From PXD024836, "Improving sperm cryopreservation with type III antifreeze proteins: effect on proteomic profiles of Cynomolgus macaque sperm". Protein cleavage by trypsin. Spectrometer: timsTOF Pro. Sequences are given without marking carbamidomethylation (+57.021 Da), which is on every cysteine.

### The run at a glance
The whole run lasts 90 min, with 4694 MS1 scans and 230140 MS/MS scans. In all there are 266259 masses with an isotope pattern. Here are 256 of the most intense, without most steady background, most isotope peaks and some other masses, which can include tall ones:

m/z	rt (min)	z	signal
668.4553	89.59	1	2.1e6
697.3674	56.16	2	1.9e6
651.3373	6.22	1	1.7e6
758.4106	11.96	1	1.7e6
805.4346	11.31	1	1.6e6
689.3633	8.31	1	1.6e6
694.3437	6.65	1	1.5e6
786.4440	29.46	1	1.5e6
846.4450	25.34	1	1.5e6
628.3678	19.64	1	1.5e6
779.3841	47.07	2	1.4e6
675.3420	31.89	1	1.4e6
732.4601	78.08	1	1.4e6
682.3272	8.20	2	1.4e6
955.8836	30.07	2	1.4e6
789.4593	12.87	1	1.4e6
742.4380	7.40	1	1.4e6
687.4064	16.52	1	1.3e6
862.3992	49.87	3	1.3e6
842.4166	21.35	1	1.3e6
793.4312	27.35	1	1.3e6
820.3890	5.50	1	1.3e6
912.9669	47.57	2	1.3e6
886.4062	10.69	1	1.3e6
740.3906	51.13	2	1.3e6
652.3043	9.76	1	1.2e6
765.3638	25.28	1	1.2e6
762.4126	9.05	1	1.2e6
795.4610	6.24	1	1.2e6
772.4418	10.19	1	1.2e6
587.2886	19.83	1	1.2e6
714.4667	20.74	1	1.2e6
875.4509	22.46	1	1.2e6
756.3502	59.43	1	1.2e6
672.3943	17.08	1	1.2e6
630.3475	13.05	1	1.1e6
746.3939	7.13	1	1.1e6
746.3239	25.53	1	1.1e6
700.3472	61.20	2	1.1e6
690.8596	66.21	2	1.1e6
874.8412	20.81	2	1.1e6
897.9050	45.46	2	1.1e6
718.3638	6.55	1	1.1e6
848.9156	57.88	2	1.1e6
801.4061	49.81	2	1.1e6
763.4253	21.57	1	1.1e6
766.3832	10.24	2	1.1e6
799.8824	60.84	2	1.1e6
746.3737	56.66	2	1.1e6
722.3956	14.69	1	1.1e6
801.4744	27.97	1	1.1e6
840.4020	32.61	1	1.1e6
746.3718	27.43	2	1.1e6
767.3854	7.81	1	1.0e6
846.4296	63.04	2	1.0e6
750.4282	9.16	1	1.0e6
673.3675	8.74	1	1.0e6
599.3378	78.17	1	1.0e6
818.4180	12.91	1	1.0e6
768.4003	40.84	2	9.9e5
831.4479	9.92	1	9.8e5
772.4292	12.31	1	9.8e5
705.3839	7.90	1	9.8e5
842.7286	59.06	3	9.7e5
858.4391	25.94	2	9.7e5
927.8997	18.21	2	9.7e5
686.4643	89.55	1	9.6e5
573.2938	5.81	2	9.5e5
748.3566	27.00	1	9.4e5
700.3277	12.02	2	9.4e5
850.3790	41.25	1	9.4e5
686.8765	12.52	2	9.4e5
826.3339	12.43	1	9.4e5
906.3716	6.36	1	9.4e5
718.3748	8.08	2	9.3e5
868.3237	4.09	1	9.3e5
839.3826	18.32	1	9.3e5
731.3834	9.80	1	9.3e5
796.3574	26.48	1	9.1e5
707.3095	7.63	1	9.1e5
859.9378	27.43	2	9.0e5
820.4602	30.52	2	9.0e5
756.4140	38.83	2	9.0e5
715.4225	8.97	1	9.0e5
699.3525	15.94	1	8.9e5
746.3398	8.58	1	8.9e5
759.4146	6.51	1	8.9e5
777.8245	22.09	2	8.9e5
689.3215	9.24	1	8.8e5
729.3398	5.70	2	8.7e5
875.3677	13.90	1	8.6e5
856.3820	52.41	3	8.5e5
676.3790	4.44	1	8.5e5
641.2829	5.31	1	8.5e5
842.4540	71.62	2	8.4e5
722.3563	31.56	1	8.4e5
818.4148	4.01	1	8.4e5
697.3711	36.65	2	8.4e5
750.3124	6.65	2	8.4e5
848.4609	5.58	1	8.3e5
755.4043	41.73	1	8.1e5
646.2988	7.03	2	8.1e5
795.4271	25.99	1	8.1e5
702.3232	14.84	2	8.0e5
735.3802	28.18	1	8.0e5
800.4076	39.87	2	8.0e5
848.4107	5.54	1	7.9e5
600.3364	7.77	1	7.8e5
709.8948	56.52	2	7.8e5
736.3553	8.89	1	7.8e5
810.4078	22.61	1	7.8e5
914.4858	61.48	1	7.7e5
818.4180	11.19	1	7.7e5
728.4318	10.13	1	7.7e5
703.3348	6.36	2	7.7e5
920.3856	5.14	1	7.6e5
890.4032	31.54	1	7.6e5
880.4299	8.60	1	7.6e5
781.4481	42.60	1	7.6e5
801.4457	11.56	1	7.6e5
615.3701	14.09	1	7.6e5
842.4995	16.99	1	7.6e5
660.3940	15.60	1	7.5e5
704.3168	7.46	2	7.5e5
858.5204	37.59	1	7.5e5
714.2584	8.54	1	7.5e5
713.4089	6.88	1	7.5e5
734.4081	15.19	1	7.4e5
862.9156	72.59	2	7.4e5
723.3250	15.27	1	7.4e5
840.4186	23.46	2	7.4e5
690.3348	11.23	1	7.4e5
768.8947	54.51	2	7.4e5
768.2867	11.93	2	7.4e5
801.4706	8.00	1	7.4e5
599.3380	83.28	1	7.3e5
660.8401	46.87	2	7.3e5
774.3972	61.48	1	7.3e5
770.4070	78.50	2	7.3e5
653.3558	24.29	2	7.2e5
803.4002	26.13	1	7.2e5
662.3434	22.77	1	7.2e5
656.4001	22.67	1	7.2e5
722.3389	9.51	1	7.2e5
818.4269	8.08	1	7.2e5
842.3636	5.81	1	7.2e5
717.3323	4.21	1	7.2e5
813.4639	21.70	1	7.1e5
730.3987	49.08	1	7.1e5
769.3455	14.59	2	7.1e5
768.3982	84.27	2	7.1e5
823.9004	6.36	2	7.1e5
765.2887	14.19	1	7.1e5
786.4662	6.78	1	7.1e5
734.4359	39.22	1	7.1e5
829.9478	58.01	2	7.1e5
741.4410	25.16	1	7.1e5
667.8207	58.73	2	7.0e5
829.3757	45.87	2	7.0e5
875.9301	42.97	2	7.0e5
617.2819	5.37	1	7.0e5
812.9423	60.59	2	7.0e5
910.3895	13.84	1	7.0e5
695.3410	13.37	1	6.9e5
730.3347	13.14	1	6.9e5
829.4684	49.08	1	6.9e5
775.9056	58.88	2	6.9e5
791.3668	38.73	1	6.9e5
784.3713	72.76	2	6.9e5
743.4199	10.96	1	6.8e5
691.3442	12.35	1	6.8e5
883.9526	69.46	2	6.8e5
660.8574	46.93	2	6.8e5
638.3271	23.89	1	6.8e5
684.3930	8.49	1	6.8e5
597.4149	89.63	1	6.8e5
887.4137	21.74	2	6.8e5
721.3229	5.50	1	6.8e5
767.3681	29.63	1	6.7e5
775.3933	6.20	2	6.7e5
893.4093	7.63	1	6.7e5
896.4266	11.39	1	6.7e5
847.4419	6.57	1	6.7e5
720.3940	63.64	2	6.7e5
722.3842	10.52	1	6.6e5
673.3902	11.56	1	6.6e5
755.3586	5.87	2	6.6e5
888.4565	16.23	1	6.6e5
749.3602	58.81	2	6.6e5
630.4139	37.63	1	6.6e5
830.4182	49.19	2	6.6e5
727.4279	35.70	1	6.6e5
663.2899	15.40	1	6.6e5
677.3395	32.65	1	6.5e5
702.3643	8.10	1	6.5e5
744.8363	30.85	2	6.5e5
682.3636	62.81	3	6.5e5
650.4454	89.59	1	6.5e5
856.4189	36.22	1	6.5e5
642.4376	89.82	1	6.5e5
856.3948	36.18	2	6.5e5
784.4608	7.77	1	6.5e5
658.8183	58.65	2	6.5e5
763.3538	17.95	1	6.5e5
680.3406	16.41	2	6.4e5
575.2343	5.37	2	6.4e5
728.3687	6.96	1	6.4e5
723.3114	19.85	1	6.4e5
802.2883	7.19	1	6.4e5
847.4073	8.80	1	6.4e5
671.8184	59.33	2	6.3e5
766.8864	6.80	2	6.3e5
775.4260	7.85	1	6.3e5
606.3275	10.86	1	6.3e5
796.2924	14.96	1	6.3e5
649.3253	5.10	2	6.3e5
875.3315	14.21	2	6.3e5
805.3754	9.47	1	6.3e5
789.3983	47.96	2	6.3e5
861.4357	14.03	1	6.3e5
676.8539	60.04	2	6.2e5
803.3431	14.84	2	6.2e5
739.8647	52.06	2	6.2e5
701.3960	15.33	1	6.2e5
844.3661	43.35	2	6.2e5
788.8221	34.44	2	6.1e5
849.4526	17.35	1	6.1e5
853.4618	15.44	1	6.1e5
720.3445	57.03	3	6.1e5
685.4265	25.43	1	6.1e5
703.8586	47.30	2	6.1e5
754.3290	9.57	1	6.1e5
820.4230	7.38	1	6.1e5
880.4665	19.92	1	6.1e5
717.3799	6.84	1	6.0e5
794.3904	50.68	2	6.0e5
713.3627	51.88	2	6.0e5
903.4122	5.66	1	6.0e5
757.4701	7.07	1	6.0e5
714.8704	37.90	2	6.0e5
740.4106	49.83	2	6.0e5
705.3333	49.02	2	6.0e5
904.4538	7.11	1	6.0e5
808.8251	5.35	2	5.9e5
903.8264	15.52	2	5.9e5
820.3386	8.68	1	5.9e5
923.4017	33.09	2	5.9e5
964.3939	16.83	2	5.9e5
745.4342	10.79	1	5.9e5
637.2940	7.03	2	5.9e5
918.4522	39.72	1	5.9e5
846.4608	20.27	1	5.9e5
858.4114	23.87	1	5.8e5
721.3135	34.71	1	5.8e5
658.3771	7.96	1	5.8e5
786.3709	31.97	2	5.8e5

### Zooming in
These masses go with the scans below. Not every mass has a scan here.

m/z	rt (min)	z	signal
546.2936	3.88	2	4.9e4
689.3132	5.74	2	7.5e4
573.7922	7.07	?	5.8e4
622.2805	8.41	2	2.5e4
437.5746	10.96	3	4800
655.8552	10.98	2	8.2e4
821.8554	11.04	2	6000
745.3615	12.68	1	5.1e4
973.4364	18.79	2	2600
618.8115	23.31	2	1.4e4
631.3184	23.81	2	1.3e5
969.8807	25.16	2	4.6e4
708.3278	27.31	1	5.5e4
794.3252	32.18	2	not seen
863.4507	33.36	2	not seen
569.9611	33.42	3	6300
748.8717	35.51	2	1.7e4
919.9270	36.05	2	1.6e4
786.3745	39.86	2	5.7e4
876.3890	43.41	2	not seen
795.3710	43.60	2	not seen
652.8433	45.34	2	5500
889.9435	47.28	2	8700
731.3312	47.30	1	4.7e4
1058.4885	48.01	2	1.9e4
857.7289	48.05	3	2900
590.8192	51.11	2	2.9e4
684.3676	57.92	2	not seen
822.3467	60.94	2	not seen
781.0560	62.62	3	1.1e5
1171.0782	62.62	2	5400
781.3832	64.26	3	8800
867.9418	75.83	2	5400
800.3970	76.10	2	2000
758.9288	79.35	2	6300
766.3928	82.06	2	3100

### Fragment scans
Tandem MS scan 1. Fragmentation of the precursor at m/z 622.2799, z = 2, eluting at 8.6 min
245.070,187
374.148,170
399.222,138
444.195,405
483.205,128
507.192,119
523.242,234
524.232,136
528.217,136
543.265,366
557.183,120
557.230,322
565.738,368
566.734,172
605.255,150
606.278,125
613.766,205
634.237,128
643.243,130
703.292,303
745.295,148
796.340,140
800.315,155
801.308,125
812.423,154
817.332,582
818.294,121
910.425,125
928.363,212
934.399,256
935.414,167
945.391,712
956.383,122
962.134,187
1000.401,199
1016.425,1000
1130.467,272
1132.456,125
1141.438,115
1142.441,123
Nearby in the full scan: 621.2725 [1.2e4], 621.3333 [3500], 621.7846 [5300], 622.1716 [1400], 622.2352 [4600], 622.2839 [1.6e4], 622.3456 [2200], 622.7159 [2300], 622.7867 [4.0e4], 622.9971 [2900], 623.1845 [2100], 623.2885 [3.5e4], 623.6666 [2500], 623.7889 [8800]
What each peak is:
1016.425 → y8
945.391 → y7
817.332 → y6
444.195 → y3
565.738 → y9^2+
543.265 → y4
703.292 → y5
1130.467 → y9
928.363 → y7-17
613.766 → parent-17^2+
Best match: INAQNCVHCK
How sure: very high, 99%
Alternative assignments: none

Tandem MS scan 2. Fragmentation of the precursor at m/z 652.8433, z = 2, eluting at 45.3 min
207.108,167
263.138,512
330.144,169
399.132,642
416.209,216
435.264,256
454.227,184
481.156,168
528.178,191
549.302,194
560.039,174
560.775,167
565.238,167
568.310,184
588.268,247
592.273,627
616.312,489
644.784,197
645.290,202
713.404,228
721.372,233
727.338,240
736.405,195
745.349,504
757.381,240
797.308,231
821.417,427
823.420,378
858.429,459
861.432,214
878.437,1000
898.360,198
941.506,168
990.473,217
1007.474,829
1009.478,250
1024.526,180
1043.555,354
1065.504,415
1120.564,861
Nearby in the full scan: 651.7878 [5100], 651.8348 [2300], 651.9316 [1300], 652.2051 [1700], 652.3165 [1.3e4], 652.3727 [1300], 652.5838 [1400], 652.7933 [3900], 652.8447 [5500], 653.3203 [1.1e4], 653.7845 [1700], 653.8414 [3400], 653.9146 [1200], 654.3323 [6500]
What each peak is:
878.437 → y8
1120.564 → y10
1007.474 → y9
592.273 → y5
263.138 → y2
821.417 → y7
416.209 → int. EGTK
330.144 → int. PMT
941.506 → b9
Best match: AILEGTKPMTPF
How sure: very high, 99%
Alternative assignments: none

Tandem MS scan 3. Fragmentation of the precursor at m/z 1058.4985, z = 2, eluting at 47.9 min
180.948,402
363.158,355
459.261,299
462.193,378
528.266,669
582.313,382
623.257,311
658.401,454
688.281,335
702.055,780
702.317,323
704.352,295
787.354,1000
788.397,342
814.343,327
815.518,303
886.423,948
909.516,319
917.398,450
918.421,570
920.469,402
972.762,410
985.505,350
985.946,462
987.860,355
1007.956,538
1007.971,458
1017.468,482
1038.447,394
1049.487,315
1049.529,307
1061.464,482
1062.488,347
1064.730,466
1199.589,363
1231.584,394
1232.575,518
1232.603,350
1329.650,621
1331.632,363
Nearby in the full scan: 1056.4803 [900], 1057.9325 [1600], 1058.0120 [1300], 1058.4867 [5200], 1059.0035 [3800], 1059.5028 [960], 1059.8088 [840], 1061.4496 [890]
What each peak is:
787.354 → b7
886.423 → b8
528.266 → b5
1329.650 → y12
1007.971 → y18^2+
917.398 → y8
1199.589 → b11
985.505 → b9
688.281 → b6
702.317 → y6
1049.487 → parent-18^2+
Best match: TPEVTCVVVDVSQEDPDVK
How sure: high, 90%
Alternative assignments: none

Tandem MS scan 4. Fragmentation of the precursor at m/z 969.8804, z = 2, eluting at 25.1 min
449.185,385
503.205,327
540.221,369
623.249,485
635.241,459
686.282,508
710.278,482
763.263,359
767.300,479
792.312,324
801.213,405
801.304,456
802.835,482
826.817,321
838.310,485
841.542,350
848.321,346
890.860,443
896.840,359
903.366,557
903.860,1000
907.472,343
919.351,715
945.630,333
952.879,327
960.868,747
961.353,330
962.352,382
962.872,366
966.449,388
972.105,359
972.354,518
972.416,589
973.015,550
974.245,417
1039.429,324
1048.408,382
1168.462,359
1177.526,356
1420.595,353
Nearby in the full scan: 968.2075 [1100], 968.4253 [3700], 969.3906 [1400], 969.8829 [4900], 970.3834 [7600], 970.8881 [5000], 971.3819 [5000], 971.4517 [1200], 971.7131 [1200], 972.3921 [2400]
What each peak is:
903.860 → b14^2+ M+1
903.366 → b14^2+
838.310 → b13-17^2+
635.241 → y5
1048.408 → y8
763.263 → b6
Best match: TWADECKFEHNNCLD
How sure: moderate, 70%
Alternative assignments: none

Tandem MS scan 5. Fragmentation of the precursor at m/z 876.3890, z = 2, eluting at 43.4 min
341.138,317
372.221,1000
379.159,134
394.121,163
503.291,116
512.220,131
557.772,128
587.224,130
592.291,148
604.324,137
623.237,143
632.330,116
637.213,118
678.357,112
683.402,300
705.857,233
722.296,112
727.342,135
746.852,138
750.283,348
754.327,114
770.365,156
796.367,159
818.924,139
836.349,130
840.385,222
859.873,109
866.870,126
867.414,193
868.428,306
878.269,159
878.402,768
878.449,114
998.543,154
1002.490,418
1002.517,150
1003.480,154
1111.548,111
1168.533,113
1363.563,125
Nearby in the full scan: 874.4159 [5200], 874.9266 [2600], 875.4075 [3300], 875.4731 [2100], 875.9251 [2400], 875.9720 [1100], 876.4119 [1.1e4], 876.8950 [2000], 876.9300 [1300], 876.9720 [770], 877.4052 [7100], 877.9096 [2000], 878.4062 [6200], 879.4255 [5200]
What each peak is:
1002.490 → y8
750.283 → b6
394.121 → b3
632.330 → y5
503.291 → y4
722.296 → a6
Best match: DDYLDQPCLETINR
How sure: high, 90%
Alternative assignments: none

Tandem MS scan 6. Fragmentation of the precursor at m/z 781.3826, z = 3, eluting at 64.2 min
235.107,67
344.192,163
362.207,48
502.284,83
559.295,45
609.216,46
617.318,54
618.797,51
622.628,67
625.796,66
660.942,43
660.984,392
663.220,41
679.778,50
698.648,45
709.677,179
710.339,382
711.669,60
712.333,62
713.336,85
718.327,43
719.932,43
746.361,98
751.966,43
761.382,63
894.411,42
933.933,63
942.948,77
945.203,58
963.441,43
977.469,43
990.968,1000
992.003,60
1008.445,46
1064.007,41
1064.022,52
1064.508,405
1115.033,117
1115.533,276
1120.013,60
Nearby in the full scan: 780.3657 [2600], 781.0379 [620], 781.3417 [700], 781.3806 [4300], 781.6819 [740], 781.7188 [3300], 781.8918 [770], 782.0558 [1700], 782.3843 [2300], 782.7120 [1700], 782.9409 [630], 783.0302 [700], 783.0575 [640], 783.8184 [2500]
What each peak is:
990.968 → y18^2+
1064.508 → y19^2+
660.984 → y18^3+
1115.533 → y20^2+ M+1
344.192 → b3-18
1115.033 → y20^2+
746.361 → y7
933.933 → y17-17^2+
712.333 → y13^2+
617.318 → y6
362.207 → b3
1008.445 → y9
Best match: ITFPVDFVTADKFDEN[+0.9840]AQVGK
How sure: moderate, 75%
Alternative assignments: ITFPVDFVTADKFDENAQ[+0.9840]VGK (very low, 10%)
The site of the modification is ambiguous.

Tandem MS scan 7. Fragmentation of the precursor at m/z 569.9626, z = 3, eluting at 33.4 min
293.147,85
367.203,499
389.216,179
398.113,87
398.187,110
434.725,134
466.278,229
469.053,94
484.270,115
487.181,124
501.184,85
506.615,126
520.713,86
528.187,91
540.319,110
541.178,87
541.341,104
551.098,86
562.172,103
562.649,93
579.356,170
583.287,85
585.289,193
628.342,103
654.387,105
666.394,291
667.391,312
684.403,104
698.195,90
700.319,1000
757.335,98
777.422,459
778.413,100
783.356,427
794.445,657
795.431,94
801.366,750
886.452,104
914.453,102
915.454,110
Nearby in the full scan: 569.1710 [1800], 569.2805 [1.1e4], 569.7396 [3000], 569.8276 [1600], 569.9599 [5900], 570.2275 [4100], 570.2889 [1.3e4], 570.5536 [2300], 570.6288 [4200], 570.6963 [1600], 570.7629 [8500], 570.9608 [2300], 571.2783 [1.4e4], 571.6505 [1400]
What each peak is:
700.319 → b6
801.366 → b7
794.445 → y7
367.203 → y3
777.422 → y7-17
783.356 → b7-18
666.394 → y6
466.278 → y4
585.289 → b5
389.216 → y7-17^2+
579.356 → y5
915.454 → b8 M+1
886.452 → a8
914.453 → b8
293.147 → b5^2+
Best match: LRDAEDTLQSLVHT[-18.0106]K
How sure: high, 85%
Alternative assignments: none

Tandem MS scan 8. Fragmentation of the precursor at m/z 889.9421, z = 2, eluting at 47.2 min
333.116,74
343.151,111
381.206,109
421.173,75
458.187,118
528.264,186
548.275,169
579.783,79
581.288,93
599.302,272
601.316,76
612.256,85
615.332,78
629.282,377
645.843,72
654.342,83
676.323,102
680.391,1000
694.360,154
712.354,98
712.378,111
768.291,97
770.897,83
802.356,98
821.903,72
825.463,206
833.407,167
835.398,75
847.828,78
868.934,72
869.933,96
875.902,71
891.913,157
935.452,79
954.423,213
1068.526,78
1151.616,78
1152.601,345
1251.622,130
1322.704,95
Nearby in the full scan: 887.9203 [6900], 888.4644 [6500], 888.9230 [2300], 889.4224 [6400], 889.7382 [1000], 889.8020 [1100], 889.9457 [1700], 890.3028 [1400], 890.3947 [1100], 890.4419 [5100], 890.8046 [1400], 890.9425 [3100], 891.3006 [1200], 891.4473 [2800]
What each peak is:
599.302 → b6
954.423 → y7
825.463 → b8
528.264 → b5
548.275 → y4
833.407 → y14^2+
694.360 → b7-18
1251.622 → y10
712.378 → b7
381.206 → b4-18
581.288 → b6-18
Best match: LPTSEALLDYQCQIK
How sure: high, 90%
Alternative assignments: none

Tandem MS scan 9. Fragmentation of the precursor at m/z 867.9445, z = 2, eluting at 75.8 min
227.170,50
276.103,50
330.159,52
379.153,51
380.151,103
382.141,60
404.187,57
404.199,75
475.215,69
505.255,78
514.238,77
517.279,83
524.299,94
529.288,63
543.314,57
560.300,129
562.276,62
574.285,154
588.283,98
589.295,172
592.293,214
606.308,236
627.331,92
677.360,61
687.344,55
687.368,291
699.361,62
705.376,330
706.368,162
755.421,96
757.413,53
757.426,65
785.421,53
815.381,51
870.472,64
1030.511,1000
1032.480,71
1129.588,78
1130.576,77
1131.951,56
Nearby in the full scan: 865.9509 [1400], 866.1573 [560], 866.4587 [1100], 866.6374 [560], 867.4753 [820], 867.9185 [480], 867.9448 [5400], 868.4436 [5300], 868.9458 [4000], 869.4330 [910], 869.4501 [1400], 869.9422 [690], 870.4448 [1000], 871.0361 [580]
What each peak is:
1030.511 → y8
705.376 → b6
687.368 → b6-18
606.308 → b5
755.421 → int. PVMWLK
627.331 → int. PVMWL
517.279 → y4
1129.588 → y9
404.199 → y3
276.103 → y2
Best match: ILYDTVPVMWLKPC
How sure: high, 85%
Alternative assignments: none

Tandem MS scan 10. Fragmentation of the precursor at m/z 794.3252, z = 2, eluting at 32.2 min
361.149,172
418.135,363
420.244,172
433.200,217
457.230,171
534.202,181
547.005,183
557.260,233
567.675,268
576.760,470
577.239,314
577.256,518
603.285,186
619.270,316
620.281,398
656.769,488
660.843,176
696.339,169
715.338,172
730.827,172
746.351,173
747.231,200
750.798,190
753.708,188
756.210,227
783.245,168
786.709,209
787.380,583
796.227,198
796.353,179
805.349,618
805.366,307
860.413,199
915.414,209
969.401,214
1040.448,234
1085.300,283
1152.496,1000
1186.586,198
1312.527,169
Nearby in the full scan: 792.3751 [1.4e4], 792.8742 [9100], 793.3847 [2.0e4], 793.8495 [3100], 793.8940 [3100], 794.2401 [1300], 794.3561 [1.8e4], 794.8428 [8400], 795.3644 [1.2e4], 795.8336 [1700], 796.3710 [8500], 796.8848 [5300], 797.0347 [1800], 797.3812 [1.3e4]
What each peak is:
1152.496 → y9
577.256 → y9^2+ M+1
656.769 → y10^2+
576.760 → y9^2+
418.135 → b4-18
619.270 → y5
805.366 → y6
433.200 → y4
750.798 → y12^2+
1312.527 → y10
Best match: STSCPSYWWNGDK
How sure: high, 85%
Alternative assignments: none

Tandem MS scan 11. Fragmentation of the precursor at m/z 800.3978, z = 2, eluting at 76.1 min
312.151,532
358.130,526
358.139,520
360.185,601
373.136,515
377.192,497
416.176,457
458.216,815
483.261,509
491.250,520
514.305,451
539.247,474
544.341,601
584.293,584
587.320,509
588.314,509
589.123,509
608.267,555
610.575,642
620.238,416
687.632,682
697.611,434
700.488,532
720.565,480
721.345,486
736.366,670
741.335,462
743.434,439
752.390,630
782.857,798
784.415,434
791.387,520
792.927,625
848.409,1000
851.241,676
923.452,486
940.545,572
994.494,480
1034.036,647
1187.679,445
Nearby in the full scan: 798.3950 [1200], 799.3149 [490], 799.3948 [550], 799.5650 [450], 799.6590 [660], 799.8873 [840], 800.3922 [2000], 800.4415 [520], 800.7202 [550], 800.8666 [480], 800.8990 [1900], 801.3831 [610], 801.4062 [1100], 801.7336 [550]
What each peak is:
848.409 → b8
458.216 → b4
752.390 → y6
791.387 → parent-18^2+
539.247 → y4-17
Best match: IQESAGYVPVYLNF
How sure: low, 45%
Alternative assignments: none

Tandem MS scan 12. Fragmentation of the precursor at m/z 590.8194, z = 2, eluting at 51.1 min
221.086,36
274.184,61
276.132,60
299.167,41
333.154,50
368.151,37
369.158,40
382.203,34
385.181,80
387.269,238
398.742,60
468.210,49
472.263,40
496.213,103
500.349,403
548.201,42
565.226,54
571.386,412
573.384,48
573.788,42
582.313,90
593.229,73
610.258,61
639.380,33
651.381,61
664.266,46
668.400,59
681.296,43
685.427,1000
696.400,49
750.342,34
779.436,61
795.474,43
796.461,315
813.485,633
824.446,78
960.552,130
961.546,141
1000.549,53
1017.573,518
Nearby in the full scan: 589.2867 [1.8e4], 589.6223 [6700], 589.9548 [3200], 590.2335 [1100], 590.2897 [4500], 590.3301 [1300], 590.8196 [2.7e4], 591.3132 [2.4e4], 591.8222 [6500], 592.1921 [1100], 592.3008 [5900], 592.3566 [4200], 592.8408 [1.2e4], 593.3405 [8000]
What each peak is:
685.427 → y6
813.485 → y7
1017.573 → y9
571.386 → y5
500.349 → y4
796.461 → y7-17
387.269 → y3
960.552 → y8
496.213 → b4
582.313 → parent-17^2+
593.229 → b5-17
274.184 → y2
610.258 → b5
276.132 → int. FQ
668.400 → y6-17
1000.549 → y9-17
333.154 → int. GFQ
664.266 → b6-17
681.296 → b6
299.167 → int. NAI
472.263 → y8-17^2+
Best match: YGFQNAILVR
How sure: low, 50%
Alternative assignments: YGFQNALIVR (low, 50%)
These differ only by I and L, which have the same mass.

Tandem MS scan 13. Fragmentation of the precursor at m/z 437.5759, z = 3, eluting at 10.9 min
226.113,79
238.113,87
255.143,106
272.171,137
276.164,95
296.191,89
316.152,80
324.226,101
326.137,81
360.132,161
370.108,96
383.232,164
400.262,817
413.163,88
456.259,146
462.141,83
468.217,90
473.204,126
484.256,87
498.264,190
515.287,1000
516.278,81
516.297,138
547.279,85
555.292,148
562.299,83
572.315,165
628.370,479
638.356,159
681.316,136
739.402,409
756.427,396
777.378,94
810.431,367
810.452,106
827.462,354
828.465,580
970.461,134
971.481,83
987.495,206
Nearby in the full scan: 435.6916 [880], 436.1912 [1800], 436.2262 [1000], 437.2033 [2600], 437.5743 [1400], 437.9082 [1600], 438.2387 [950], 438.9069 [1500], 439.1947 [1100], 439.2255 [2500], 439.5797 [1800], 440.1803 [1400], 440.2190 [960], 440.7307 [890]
What each peak is:
515.287 → y4
400.262 → y3
628.370 → y5
739.402 → y6-17
756.427 → y6
827.462 → y7
987.495 → y8
498.264 → y4-17
383.232 → y3-17
360.132 → int. CAQ
555.292 → b5
456.259 → a4
272.171 → y2
970.461 → y8-17
255.143 → y2-17
810.452 → y7-17
324.226 → b3
484.256 → b4
Best match: PLLCAQIDKPR
How sure: very high, 99%
Alternative assignments: none

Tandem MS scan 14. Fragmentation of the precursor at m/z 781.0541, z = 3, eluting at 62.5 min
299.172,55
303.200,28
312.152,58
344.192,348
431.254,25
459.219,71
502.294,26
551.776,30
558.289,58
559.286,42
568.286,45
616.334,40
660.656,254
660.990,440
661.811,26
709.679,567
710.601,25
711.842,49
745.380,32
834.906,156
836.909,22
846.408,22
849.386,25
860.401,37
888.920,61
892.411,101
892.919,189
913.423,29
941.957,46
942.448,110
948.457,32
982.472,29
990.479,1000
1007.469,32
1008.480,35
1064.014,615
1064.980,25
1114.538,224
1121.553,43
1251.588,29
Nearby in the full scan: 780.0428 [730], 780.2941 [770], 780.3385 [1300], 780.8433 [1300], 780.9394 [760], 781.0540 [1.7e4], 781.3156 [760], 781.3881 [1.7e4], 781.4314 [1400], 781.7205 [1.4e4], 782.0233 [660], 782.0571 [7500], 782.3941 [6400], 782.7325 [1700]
What each peak is:
990.479 → y18^2+
1064.014 → y19^2+
709.679 → y19^3+
660.990 → y18^3+ M+1
344.192 → b3-18
660.656 → y18^3+
1114.538 → y20^2+
892.919 → y16^2+ M+1
834.906 → y15^2+
892.411 → y16^2+
459.219 → int. FPVD
558.289 → int. PVDFV
312.152 → int. PVD
711.842 → y13^2+
941.957 → y17^2+
568.286 → y10^2+
559.286 → y10-18^2+
616.334 → y6
860.401 → y8
1008.480 → y9 M+1
1007.469 → y9
745.380 → y7
303.200 → y3
502.294 → y5
431.254 → y4
Best match: ITFPVDFVTADKFDENAQVGK
How sure: very high, 99%
Alternative assignments: none

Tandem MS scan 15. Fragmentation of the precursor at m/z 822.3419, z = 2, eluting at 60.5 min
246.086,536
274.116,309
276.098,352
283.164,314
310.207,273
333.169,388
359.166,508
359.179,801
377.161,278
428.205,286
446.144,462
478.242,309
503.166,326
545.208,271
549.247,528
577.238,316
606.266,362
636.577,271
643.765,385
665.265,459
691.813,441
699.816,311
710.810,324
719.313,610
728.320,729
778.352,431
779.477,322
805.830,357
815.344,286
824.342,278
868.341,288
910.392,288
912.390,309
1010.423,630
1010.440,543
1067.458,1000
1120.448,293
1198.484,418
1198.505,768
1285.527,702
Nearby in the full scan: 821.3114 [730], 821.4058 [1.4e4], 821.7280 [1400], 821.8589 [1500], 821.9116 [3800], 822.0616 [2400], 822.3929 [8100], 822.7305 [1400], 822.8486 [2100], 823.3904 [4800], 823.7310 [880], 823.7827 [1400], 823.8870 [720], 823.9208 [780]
What each peak is:
1067.458 → y9
359.179 → b4
1198.505 → y10
728.320 → y13^2+
1285.527 → y11
719.313 → y13-18^2+
1010.440 → y8
246.086 → b3
549.247 → a6
665.265 → y5
778.352 → y6
276.098 → int. SMG
577.238 → b6
699.816 → y12^2+
Best match: GMGLSMGTMICGWDK
How sure: very high, 99%
Alternative assignments: none

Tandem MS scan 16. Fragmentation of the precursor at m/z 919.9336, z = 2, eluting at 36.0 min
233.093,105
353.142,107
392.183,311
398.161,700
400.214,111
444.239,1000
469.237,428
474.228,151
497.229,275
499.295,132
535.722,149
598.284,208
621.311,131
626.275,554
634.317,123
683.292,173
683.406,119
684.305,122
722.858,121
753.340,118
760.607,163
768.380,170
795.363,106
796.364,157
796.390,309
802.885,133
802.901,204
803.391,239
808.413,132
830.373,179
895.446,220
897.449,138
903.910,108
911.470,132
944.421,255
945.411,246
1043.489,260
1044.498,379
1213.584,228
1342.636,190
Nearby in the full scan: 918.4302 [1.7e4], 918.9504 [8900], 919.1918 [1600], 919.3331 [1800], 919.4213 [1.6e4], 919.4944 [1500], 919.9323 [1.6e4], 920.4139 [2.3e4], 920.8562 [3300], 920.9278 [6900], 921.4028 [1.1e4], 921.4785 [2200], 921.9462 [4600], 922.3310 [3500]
What each peak is:
444.239 → y4
398.161 → b3
626.275 → b5
469.237 → a4
796.390 → b7
497.229 → b4
1043.489 → y9
944.421 → y8
803.391 → y14^2+ M+1
1213.584 → y11
895.446 → b8
598.284 → a5
1342.636 → y12
830.373 → y7
683.292 → b6
768.380 → a7
802.885 → y14^2+
684.305 → y6-17
Best match: AYYVEGIVNEEQPEAK
How sure: very high, 99%
Alternative assignments: none

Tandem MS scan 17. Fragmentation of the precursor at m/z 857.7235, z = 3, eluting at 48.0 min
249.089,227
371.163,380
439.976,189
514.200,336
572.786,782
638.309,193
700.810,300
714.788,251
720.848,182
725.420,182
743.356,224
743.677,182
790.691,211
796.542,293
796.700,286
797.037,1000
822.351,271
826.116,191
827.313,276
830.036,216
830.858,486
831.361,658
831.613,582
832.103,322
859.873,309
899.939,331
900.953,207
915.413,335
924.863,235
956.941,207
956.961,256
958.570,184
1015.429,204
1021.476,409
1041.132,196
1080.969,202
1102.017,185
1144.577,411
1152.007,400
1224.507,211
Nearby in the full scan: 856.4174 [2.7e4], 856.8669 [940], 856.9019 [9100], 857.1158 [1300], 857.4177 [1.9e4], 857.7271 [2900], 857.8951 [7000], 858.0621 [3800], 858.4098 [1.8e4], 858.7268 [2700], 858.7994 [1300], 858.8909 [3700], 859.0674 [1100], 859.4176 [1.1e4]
What each peak is:
572.786 → y9^2+
1144.577 → y9
899.939 → y15^2+
956.961 → y16^2+
1015.429 → b8-18
Best match: SPWCQNPYVSAHPYCPLIEPR
How sure: low, 60%
Alternative assignments: none

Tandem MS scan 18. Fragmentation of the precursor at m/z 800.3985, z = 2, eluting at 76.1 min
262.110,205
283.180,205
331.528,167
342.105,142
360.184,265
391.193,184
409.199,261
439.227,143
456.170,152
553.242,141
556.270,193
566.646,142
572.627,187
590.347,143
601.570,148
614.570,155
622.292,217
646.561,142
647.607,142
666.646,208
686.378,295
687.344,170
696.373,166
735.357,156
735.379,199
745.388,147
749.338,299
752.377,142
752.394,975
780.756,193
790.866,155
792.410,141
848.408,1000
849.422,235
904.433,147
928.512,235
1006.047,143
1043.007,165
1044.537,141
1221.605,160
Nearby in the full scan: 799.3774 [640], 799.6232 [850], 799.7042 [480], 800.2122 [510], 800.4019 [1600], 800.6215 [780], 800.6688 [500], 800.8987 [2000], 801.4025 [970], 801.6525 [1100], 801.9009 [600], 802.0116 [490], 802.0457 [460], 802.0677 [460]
What each peak is:
848.408 → b8
752.394 → y6
749.338 → b7
735.379 → y6-17
556.270 → y4
391.193 → int. YLN
1044.537 → b10
Best match: IQESAGYVPVYLNF
How sure: low, 60%
Alternative assignments: none

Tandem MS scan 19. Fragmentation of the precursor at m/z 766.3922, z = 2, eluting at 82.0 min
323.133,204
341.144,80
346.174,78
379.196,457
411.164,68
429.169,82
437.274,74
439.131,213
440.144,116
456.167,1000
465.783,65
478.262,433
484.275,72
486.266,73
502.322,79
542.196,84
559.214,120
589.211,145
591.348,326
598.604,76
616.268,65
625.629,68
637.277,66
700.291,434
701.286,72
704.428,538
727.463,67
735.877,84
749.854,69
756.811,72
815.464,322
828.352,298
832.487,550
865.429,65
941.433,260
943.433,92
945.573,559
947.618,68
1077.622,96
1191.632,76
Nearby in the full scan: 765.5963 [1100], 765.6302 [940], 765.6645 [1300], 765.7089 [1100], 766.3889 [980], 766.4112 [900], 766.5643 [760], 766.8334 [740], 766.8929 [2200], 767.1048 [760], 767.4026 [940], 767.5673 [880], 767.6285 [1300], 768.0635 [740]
What each peak is:
456.167 → b4
945.573 → y8
832.487 → y7
704.428 → y6
379.196 → y3
700.291 → b6
478.262 → y4
591.348 → y5
815.464 → y7-17
828.352 → b7
941.433 → b8
323.133 → b3-18
341.144 → b3
1191.632 → y10
486.266 → int. MLQL
Best match: [-18.0106]-ETQDMLQLLVMTK
How sure: moderate, 75%
Alternative assignments: none

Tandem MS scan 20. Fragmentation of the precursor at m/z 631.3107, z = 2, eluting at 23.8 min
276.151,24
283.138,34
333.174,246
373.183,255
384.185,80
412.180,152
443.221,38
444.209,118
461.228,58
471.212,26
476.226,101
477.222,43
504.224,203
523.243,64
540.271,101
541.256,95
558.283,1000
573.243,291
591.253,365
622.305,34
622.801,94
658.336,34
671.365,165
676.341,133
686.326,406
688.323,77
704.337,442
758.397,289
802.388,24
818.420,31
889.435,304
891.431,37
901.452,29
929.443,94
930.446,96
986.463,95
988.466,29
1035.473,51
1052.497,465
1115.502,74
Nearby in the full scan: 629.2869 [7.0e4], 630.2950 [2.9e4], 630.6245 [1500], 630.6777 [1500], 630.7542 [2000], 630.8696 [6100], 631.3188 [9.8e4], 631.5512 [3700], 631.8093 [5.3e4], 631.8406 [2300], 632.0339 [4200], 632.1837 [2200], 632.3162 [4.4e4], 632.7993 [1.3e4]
What each peak is: no assignments
Best match: unknown

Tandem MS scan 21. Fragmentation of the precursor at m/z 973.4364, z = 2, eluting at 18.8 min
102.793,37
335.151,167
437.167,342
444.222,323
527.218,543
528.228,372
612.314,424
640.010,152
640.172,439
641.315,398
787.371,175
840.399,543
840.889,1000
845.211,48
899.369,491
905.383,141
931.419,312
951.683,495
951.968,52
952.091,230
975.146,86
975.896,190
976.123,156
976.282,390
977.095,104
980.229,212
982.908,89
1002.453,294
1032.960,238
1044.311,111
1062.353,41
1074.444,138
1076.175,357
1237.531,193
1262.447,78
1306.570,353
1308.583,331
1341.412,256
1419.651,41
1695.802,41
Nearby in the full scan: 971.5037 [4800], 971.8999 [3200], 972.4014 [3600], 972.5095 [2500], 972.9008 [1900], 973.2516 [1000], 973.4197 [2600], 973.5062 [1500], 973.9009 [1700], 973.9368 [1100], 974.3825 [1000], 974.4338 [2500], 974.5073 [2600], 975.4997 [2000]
What each peak is:
527.218 → b4
840.399 → y13^2+
528.228 → y8-17^2+
1306.570 → y10
1002.453 → b8
787.371 → b6
335.151 → y2
1419.651 → y11
Best match: EHPYLFSQCQAIHCR
How sure: moderate, 70%
Alternative assignments: none

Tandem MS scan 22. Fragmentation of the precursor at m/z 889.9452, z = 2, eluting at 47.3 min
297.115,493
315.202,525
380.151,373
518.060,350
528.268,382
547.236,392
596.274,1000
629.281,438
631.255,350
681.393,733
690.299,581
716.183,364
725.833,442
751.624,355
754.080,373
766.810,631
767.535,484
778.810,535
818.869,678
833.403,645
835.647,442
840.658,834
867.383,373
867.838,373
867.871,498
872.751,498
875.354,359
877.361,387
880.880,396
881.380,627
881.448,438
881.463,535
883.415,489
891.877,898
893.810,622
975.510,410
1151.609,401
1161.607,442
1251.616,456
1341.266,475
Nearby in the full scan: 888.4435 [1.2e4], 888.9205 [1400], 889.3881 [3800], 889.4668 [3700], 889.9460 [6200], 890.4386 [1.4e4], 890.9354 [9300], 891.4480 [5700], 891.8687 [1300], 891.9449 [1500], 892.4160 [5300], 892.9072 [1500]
Same precursor as scan 8 and at about the same time. The peaks in common include that scan's b5, y10 and y14^2+.
What each peak is:
833.403 → y14^2+
1251.616 → y10
881.448 → parent-17^2+
528.268 → b5
Best match: LPTSEALLDYQCQIK
How sure: low, 60%
Alternative assignments: none

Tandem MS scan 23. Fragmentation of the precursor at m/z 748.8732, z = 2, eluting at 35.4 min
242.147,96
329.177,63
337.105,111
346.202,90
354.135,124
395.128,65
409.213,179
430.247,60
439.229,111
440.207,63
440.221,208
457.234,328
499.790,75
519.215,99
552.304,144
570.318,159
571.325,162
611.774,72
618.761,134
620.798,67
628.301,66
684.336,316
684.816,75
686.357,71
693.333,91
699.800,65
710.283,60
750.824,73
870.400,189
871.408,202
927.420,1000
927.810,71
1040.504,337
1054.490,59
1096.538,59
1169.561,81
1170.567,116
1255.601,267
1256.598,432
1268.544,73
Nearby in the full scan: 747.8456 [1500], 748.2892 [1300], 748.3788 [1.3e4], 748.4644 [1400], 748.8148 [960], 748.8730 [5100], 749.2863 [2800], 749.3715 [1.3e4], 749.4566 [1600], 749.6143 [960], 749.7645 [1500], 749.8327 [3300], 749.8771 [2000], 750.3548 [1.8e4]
What each peak is:
927.420 → y8
1040.504 → y9
457.234 → b4
684.336 → y5
1255.601 → y11
871.408 → y7 M+1
870.400 → y7
409.213 → y3
570.318 → b5
552.304 → b5-18
439.229 → b4-18
242.147 → b2
628.301 → y11^2+
329.177 → b3
440.207 → b4-17
Best match: IQSQIGGEFQSFR
How sure: very high, 99%
Alternative assignments: none

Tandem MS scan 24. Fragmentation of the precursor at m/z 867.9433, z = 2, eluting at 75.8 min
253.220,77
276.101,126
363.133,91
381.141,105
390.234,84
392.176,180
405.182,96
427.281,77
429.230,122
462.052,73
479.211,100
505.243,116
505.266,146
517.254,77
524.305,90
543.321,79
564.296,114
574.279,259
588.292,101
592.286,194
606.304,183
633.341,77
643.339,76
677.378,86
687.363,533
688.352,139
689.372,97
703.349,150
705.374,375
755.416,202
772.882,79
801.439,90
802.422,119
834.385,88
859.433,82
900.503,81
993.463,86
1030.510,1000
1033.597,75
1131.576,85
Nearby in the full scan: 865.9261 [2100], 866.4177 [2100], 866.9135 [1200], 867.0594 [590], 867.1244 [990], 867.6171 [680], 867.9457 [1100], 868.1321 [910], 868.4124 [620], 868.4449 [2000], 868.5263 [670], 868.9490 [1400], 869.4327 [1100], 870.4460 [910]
The same precursor as scan 9 and at about the same time. Shared peaks include scan 9's b5, b6, y2 and y8.
What each peak is:
1030.510 → y8
687.363 → b6-18
705.374 → b6
755.416 → int. PVMWLK
606.304 → b5
392.176 → int. LYD
703.349 → y5
505.266 → b4
276.101 → y2
802.422 → b7
588.292 → b5-18
479.211 → int. YDTV
834.385 → y6
677.378 → a6
390.234 → b3
859.433 → parent-17^2+
Best match: ILYDTVPVMWLKPC
How sure: very high, 99%
Alternative assignments: none

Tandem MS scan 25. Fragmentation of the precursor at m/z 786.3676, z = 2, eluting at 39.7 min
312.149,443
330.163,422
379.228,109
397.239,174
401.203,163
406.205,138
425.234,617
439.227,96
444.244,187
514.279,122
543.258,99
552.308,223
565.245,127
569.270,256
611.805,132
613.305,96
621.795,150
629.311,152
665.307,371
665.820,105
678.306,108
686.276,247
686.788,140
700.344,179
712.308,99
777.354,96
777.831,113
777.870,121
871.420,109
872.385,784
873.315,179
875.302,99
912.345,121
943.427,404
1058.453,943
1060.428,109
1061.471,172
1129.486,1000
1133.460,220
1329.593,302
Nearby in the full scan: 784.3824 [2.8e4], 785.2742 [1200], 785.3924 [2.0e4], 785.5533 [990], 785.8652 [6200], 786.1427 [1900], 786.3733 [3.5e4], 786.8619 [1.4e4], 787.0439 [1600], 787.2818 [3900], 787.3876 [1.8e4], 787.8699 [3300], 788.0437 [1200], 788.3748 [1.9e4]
What each peak is:
1129.486 → y10
1058.453 → y9
872.385 → y7
425.234 → b4-18
312.149 → b3-18
330.163 → b3
943.427 → y8
665.307 → y12^2+
1329.593 → y12
569.270 → y4
700.344 → b7
629.311 → b6
621.795 → y11^2+
406.205 → y3
565.245 → y10^2+
514.279 → b5
777.870 → parent-17^2+
777.354 → parent-18^2+
Best match: EISLADAGT[-18.0106]YYCVK
How sure: high, 85%
Alternative assignments: none

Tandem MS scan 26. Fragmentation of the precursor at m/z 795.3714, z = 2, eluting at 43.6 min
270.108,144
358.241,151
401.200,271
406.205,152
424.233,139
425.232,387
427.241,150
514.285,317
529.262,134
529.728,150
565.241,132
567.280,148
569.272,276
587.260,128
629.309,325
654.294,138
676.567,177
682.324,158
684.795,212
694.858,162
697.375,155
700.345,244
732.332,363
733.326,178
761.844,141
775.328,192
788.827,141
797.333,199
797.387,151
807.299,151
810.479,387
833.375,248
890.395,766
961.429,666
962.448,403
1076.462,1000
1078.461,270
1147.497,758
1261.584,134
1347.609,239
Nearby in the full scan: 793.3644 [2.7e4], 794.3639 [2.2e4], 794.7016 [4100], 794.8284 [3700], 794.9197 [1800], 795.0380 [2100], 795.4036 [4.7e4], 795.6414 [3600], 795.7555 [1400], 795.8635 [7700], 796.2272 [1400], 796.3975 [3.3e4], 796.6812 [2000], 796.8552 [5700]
Compared with scan 25, the neutral mass is about 18.01 Da heavier. The peaks in common include scan 25's b5, b6, b7, y3 and y4. Shifted by that mass: scan 25's y7 to 890.395, y8 to 961.429, y9 to 1076.462, y10 to 1147.497, y12 to 1347.609.
What each peak is:
1076.462 → y9
890.395 → y7
1147.497 → y10
961.429 → y8
425.232 → b4-18
732.332 → y5
629.309 → b6
514.285 → b5
569.272 → y4
833.375 → y6
700.345 → b7
1347.609 → y12
682.324 → b7-18
406.205 → y3
529.728 → y9-18^2+
565.241 → y10-18^2+
Best match: EISLADAGTYYCVK
How sure: very high, 99%
Alternative assignments: none

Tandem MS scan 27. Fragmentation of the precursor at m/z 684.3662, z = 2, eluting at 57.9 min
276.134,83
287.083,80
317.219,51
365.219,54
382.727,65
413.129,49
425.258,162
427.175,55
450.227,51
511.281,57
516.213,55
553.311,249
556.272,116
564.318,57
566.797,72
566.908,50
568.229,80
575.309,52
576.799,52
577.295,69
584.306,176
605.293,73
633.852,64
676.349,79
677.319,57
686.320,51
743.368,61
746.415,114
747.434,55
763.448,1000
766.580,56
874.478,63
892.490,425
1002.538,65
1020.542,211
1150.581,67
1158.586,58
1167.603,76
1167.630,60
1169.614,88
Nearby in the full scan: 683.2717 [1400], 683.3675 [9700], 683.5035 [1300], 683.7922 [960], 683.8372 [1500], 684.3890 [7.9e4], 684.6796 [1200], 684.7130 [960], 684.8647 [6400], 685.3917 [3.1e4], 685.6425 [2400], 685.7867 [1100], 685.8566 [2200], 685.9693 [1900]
What each peak is:
763.448 → y6
892.490 → y7
553.311 → y4
1020.542 → y8
584.306 → y9^2+
425.258 → y3
746.415 → y6-17
276.134 → int. FQ
605.293 → b5
577.295 → a5
1150.581 → y9-17
1002.538 → y8-18
633.852 → y10^2+
874.478 → y7-18
1167.630 → y9
575.309 → y9-18^2+
Best match: TVFQEPIQLHR
How sure: very high, 99%
Alternative assignments: none

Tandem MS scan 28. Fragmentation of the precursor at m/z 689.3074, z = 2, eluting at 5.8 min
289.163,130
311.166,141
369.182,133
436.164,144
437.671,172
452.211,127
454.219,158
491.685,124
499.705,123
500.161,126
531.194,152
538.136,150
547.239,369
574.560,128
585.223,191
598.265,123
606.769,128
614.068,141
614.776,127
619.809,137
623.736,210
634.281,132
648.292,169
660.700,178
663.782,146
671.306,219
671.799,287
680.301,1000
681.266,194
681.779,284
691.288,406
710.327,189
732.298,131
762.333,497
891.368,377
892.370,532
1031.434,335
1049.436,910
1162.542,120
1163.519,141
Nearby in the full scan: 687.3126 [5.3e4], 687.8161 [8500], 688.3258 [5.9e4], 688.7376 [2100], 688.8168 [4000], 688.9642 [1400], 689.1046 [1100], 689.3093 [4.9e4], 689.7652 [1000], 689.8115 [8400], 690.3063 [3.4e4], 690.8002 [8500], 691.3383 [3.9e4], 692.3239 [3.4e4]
What each peak is:
680.301 → parent-18^2+
1049.436 → y9
762.333 → y6
891.368 → y7
547.239 → y4
1031.434 → y9-18
437.671 → y7-17^2+
648.292 → y5
311.166 → b3-18
369.182 → b4-17
289.163 → y2
1162.542 → y10
Best match: QSIGTENTEENR
How sure: very high, 99%
Alternative assignments: none

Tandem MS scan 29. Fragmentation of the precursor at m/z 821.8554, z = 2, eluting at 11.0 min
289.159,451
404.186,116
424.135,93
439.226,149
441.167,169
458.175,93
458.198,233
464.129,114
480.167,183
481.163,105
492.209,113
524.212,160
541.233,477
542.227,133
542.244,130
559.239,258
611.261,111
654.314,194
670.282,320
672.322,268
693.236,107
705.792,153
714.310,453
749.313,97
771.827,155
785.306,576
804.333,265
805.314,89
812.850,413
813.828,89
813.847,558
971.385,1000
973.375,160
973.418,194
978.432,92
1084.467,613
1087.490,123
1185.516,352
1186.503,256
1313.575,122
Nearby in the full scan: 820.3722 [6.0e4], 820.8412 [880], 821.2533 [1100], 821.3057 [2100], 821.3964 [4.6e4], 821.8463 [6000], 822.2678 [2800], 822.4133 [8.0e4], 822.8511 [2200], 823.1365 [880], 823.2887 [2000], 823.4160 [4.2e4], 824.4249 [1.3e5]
What each peak is:
971.385 → y7
1084.467 → y8
785.306 → y6
541.233 → b5-18
714.310 → y11^2+
289.159 → y2
812.850 → parent-18^2+
1185.516 → y9
670.282 → y5
672.322 → b6
559.239 → b5
458.198 → b4
654.314 → b6-18
973.418 → b8
441.167 → b4-17
524.212 → y4-17
705.792 → y11-17^2+
1313.575 → y10
404.186 → y3
611.261 → b10-18^2+
Best match: TNNQTIWDEHDNR
How sure: very high, 99%
Alternative assignments: none

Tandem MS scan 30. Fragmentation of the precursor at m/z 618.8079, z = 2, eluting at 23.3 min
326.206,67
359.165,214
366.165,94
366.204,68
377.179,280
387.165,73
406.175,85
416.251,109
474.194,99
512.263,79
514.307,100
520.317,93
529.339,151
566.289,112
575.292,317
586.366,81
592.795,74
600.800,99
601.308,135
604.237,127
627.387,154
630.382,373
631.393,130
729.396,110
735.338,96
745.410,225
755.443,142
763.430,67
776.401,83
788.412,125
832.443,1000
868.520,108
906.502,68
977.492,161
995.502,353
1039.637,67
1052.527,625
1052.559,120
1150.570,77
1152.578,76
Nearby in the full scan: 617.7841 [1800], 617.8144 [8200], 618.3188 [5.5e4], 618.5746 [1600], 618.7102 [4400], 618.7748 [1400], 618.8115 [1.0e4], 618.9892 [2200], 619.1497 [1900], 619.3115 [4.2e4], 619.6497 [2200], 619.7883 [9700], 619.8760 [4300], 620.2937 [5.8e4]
What each peak is:
832.443 → y7
1052.527 → y9
630.382 → y5
995.502 → y8
575.292 → y10^2+
745.410 → y6
977.492 → y8-18
529.339 → y4
566.289 → y10-18^2+
416.251 → y3
474.194 → b5-18
387.165 → b4-18
Best match: SPGYSDTLLQR
How sure: very high, 99%
Alternative assignments: none

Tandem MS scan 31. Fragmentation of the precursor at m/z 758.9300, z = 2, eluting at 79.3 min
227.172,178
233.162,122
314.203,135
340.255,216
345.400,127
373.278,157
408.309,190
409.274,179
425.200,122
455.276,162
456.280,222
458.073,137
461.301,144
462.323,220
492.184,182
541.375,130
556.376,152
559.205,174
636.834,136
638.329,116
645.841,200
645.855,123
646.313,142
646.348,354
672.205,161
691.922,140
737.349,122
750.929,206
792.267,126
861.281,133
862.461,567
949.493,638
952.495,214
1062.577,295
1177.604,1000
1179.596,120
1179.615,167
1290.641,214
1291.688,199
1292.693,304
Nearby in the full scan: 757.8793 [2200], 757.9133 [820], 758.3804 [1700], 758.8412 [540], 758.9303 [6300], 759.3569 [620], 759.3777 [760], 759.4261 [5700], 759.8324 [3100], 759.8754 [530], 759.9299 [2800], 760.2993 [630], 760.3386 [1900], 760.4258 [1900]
What each peak is:
1177.604 → y10
949.493 → y8
862.461 → y7
1062.577 → y9
340.255 → b3
227.172 → b2
455.276 → b4
373.278 → y3
636.834 → y11-18^2+
314.203 → int. ISL
645.855 → y11^2+
Best match: LLLDLSCEISLLK
How sure: very high, 99%
Alternative assignments: none

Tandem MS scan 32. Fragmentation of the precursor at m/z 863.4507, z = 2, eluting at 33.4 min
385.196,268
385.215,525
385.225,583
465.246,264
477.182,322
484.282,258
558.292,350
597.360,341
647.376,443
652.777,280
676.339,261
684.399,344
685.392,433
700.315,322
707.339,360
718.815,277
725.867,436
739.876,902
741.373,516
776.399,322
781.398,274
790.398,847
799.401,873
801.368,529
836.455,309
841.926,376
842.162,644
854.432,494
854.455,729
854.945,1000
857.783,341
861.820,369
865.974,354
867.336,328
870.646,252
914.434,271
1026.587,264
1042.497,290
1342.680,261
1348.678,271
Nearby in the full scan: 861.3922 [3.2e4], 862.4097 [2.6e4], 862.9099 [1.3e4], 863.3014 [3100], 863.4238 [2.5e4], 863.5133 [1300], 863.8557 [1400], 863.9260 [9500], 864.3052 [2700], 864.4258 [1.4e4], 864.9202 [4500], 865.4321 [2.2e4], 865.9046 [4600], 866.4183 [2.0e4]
Against scan 7, the neutral mass is about 18.02 Da heavier. Recurring here: scan 7's b6, b7 and b8. Shifted by that mass: that scan's y6 to 684.399.
What each peak is:
854.945 → parent-17^2+
739.876 → b13^2+
790.398 → b14^2+
854.455 → parent-18^2+
801.368 → b7
385.215 → b3
684.399 → y6
597.360 → y5
700.315 → b6
1042.497 → b9
781.398 → b14-18^2+
914.434 → b8
1026.587 → y9
484.282 → y4
Best match: LRDAEDTLQSLVHTK
How sure: very high, 99%
Alternative assignments: none

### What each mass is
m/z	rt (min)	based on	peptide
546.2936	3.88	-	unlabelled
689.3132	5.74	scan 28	QSIGTENTEENR
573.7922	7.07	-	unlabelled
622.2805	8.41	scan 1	INAQNCVHCK
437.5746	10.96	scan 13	PLLCAQIDKPR
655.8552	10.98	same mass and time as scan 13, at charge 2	PLLCAQIDKPR
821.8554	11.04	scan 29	TNNQTIWDEHDNR
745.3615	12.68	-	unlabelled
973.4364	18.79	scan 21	EHPYLFSQCQAIHCR (uncertain)
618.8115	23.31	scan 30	SPGYSDTLLQR
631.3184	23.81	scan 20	unlabelled
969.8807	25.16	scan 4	TWADECKFEHNNCLD (uncertain)
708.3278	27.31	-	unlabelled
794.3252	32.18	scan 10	STSCPSYWWNGDK
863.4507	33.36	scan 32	LRDAEDTLQSLVHTK
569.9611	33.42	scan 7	LRDAEDTLQSLVHT[-18.0106]K
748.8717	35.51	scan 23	IQSQIGGEFQSFR
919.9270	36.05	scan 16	AYYVEGIVNEEQPEAK
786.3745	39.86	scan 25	EISLADAGT[-18.0106]YYCVK
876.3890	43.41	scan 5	DDYLDQPCLETINR
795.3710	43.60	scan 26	EISLADAGTYYCVK
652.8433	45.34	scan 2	AILEGTKPMTPF
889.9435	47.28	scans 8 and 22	LPTSEALLDYQCQIK
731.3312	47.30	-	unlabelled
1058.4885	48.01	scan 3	TPEVTCVVVDVSQEDPDVK
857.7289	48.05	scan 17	SPWCQNPYVSAHPYCPLIEPR (uncertain)
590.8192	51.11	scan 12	YGFQNAILVR (I or L uncertain)
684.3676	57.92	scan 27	TVFQEPIQLHR
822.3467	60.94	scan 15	GMGLSMGTMICGWDK
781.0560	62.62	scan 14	ITFPVDFVTADKFDENAQVGK
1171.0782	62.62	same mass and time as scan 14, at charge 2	ITFPVDFVTADKFDENAQVGK
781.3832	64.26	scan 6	ITFPVDFVTADKFDEN[+0.9840]AQVGK (site uncertain)
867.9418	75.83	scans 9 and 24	ILYDTVPVMWLKPC
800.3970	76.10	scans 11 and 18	IQESAGYVPVYLNF (uncertain)
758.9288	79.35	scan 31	LLLDLSCEISLLK
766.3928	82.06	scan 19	[-18.0106]-ETQDMLQLLVMTK (uncertain)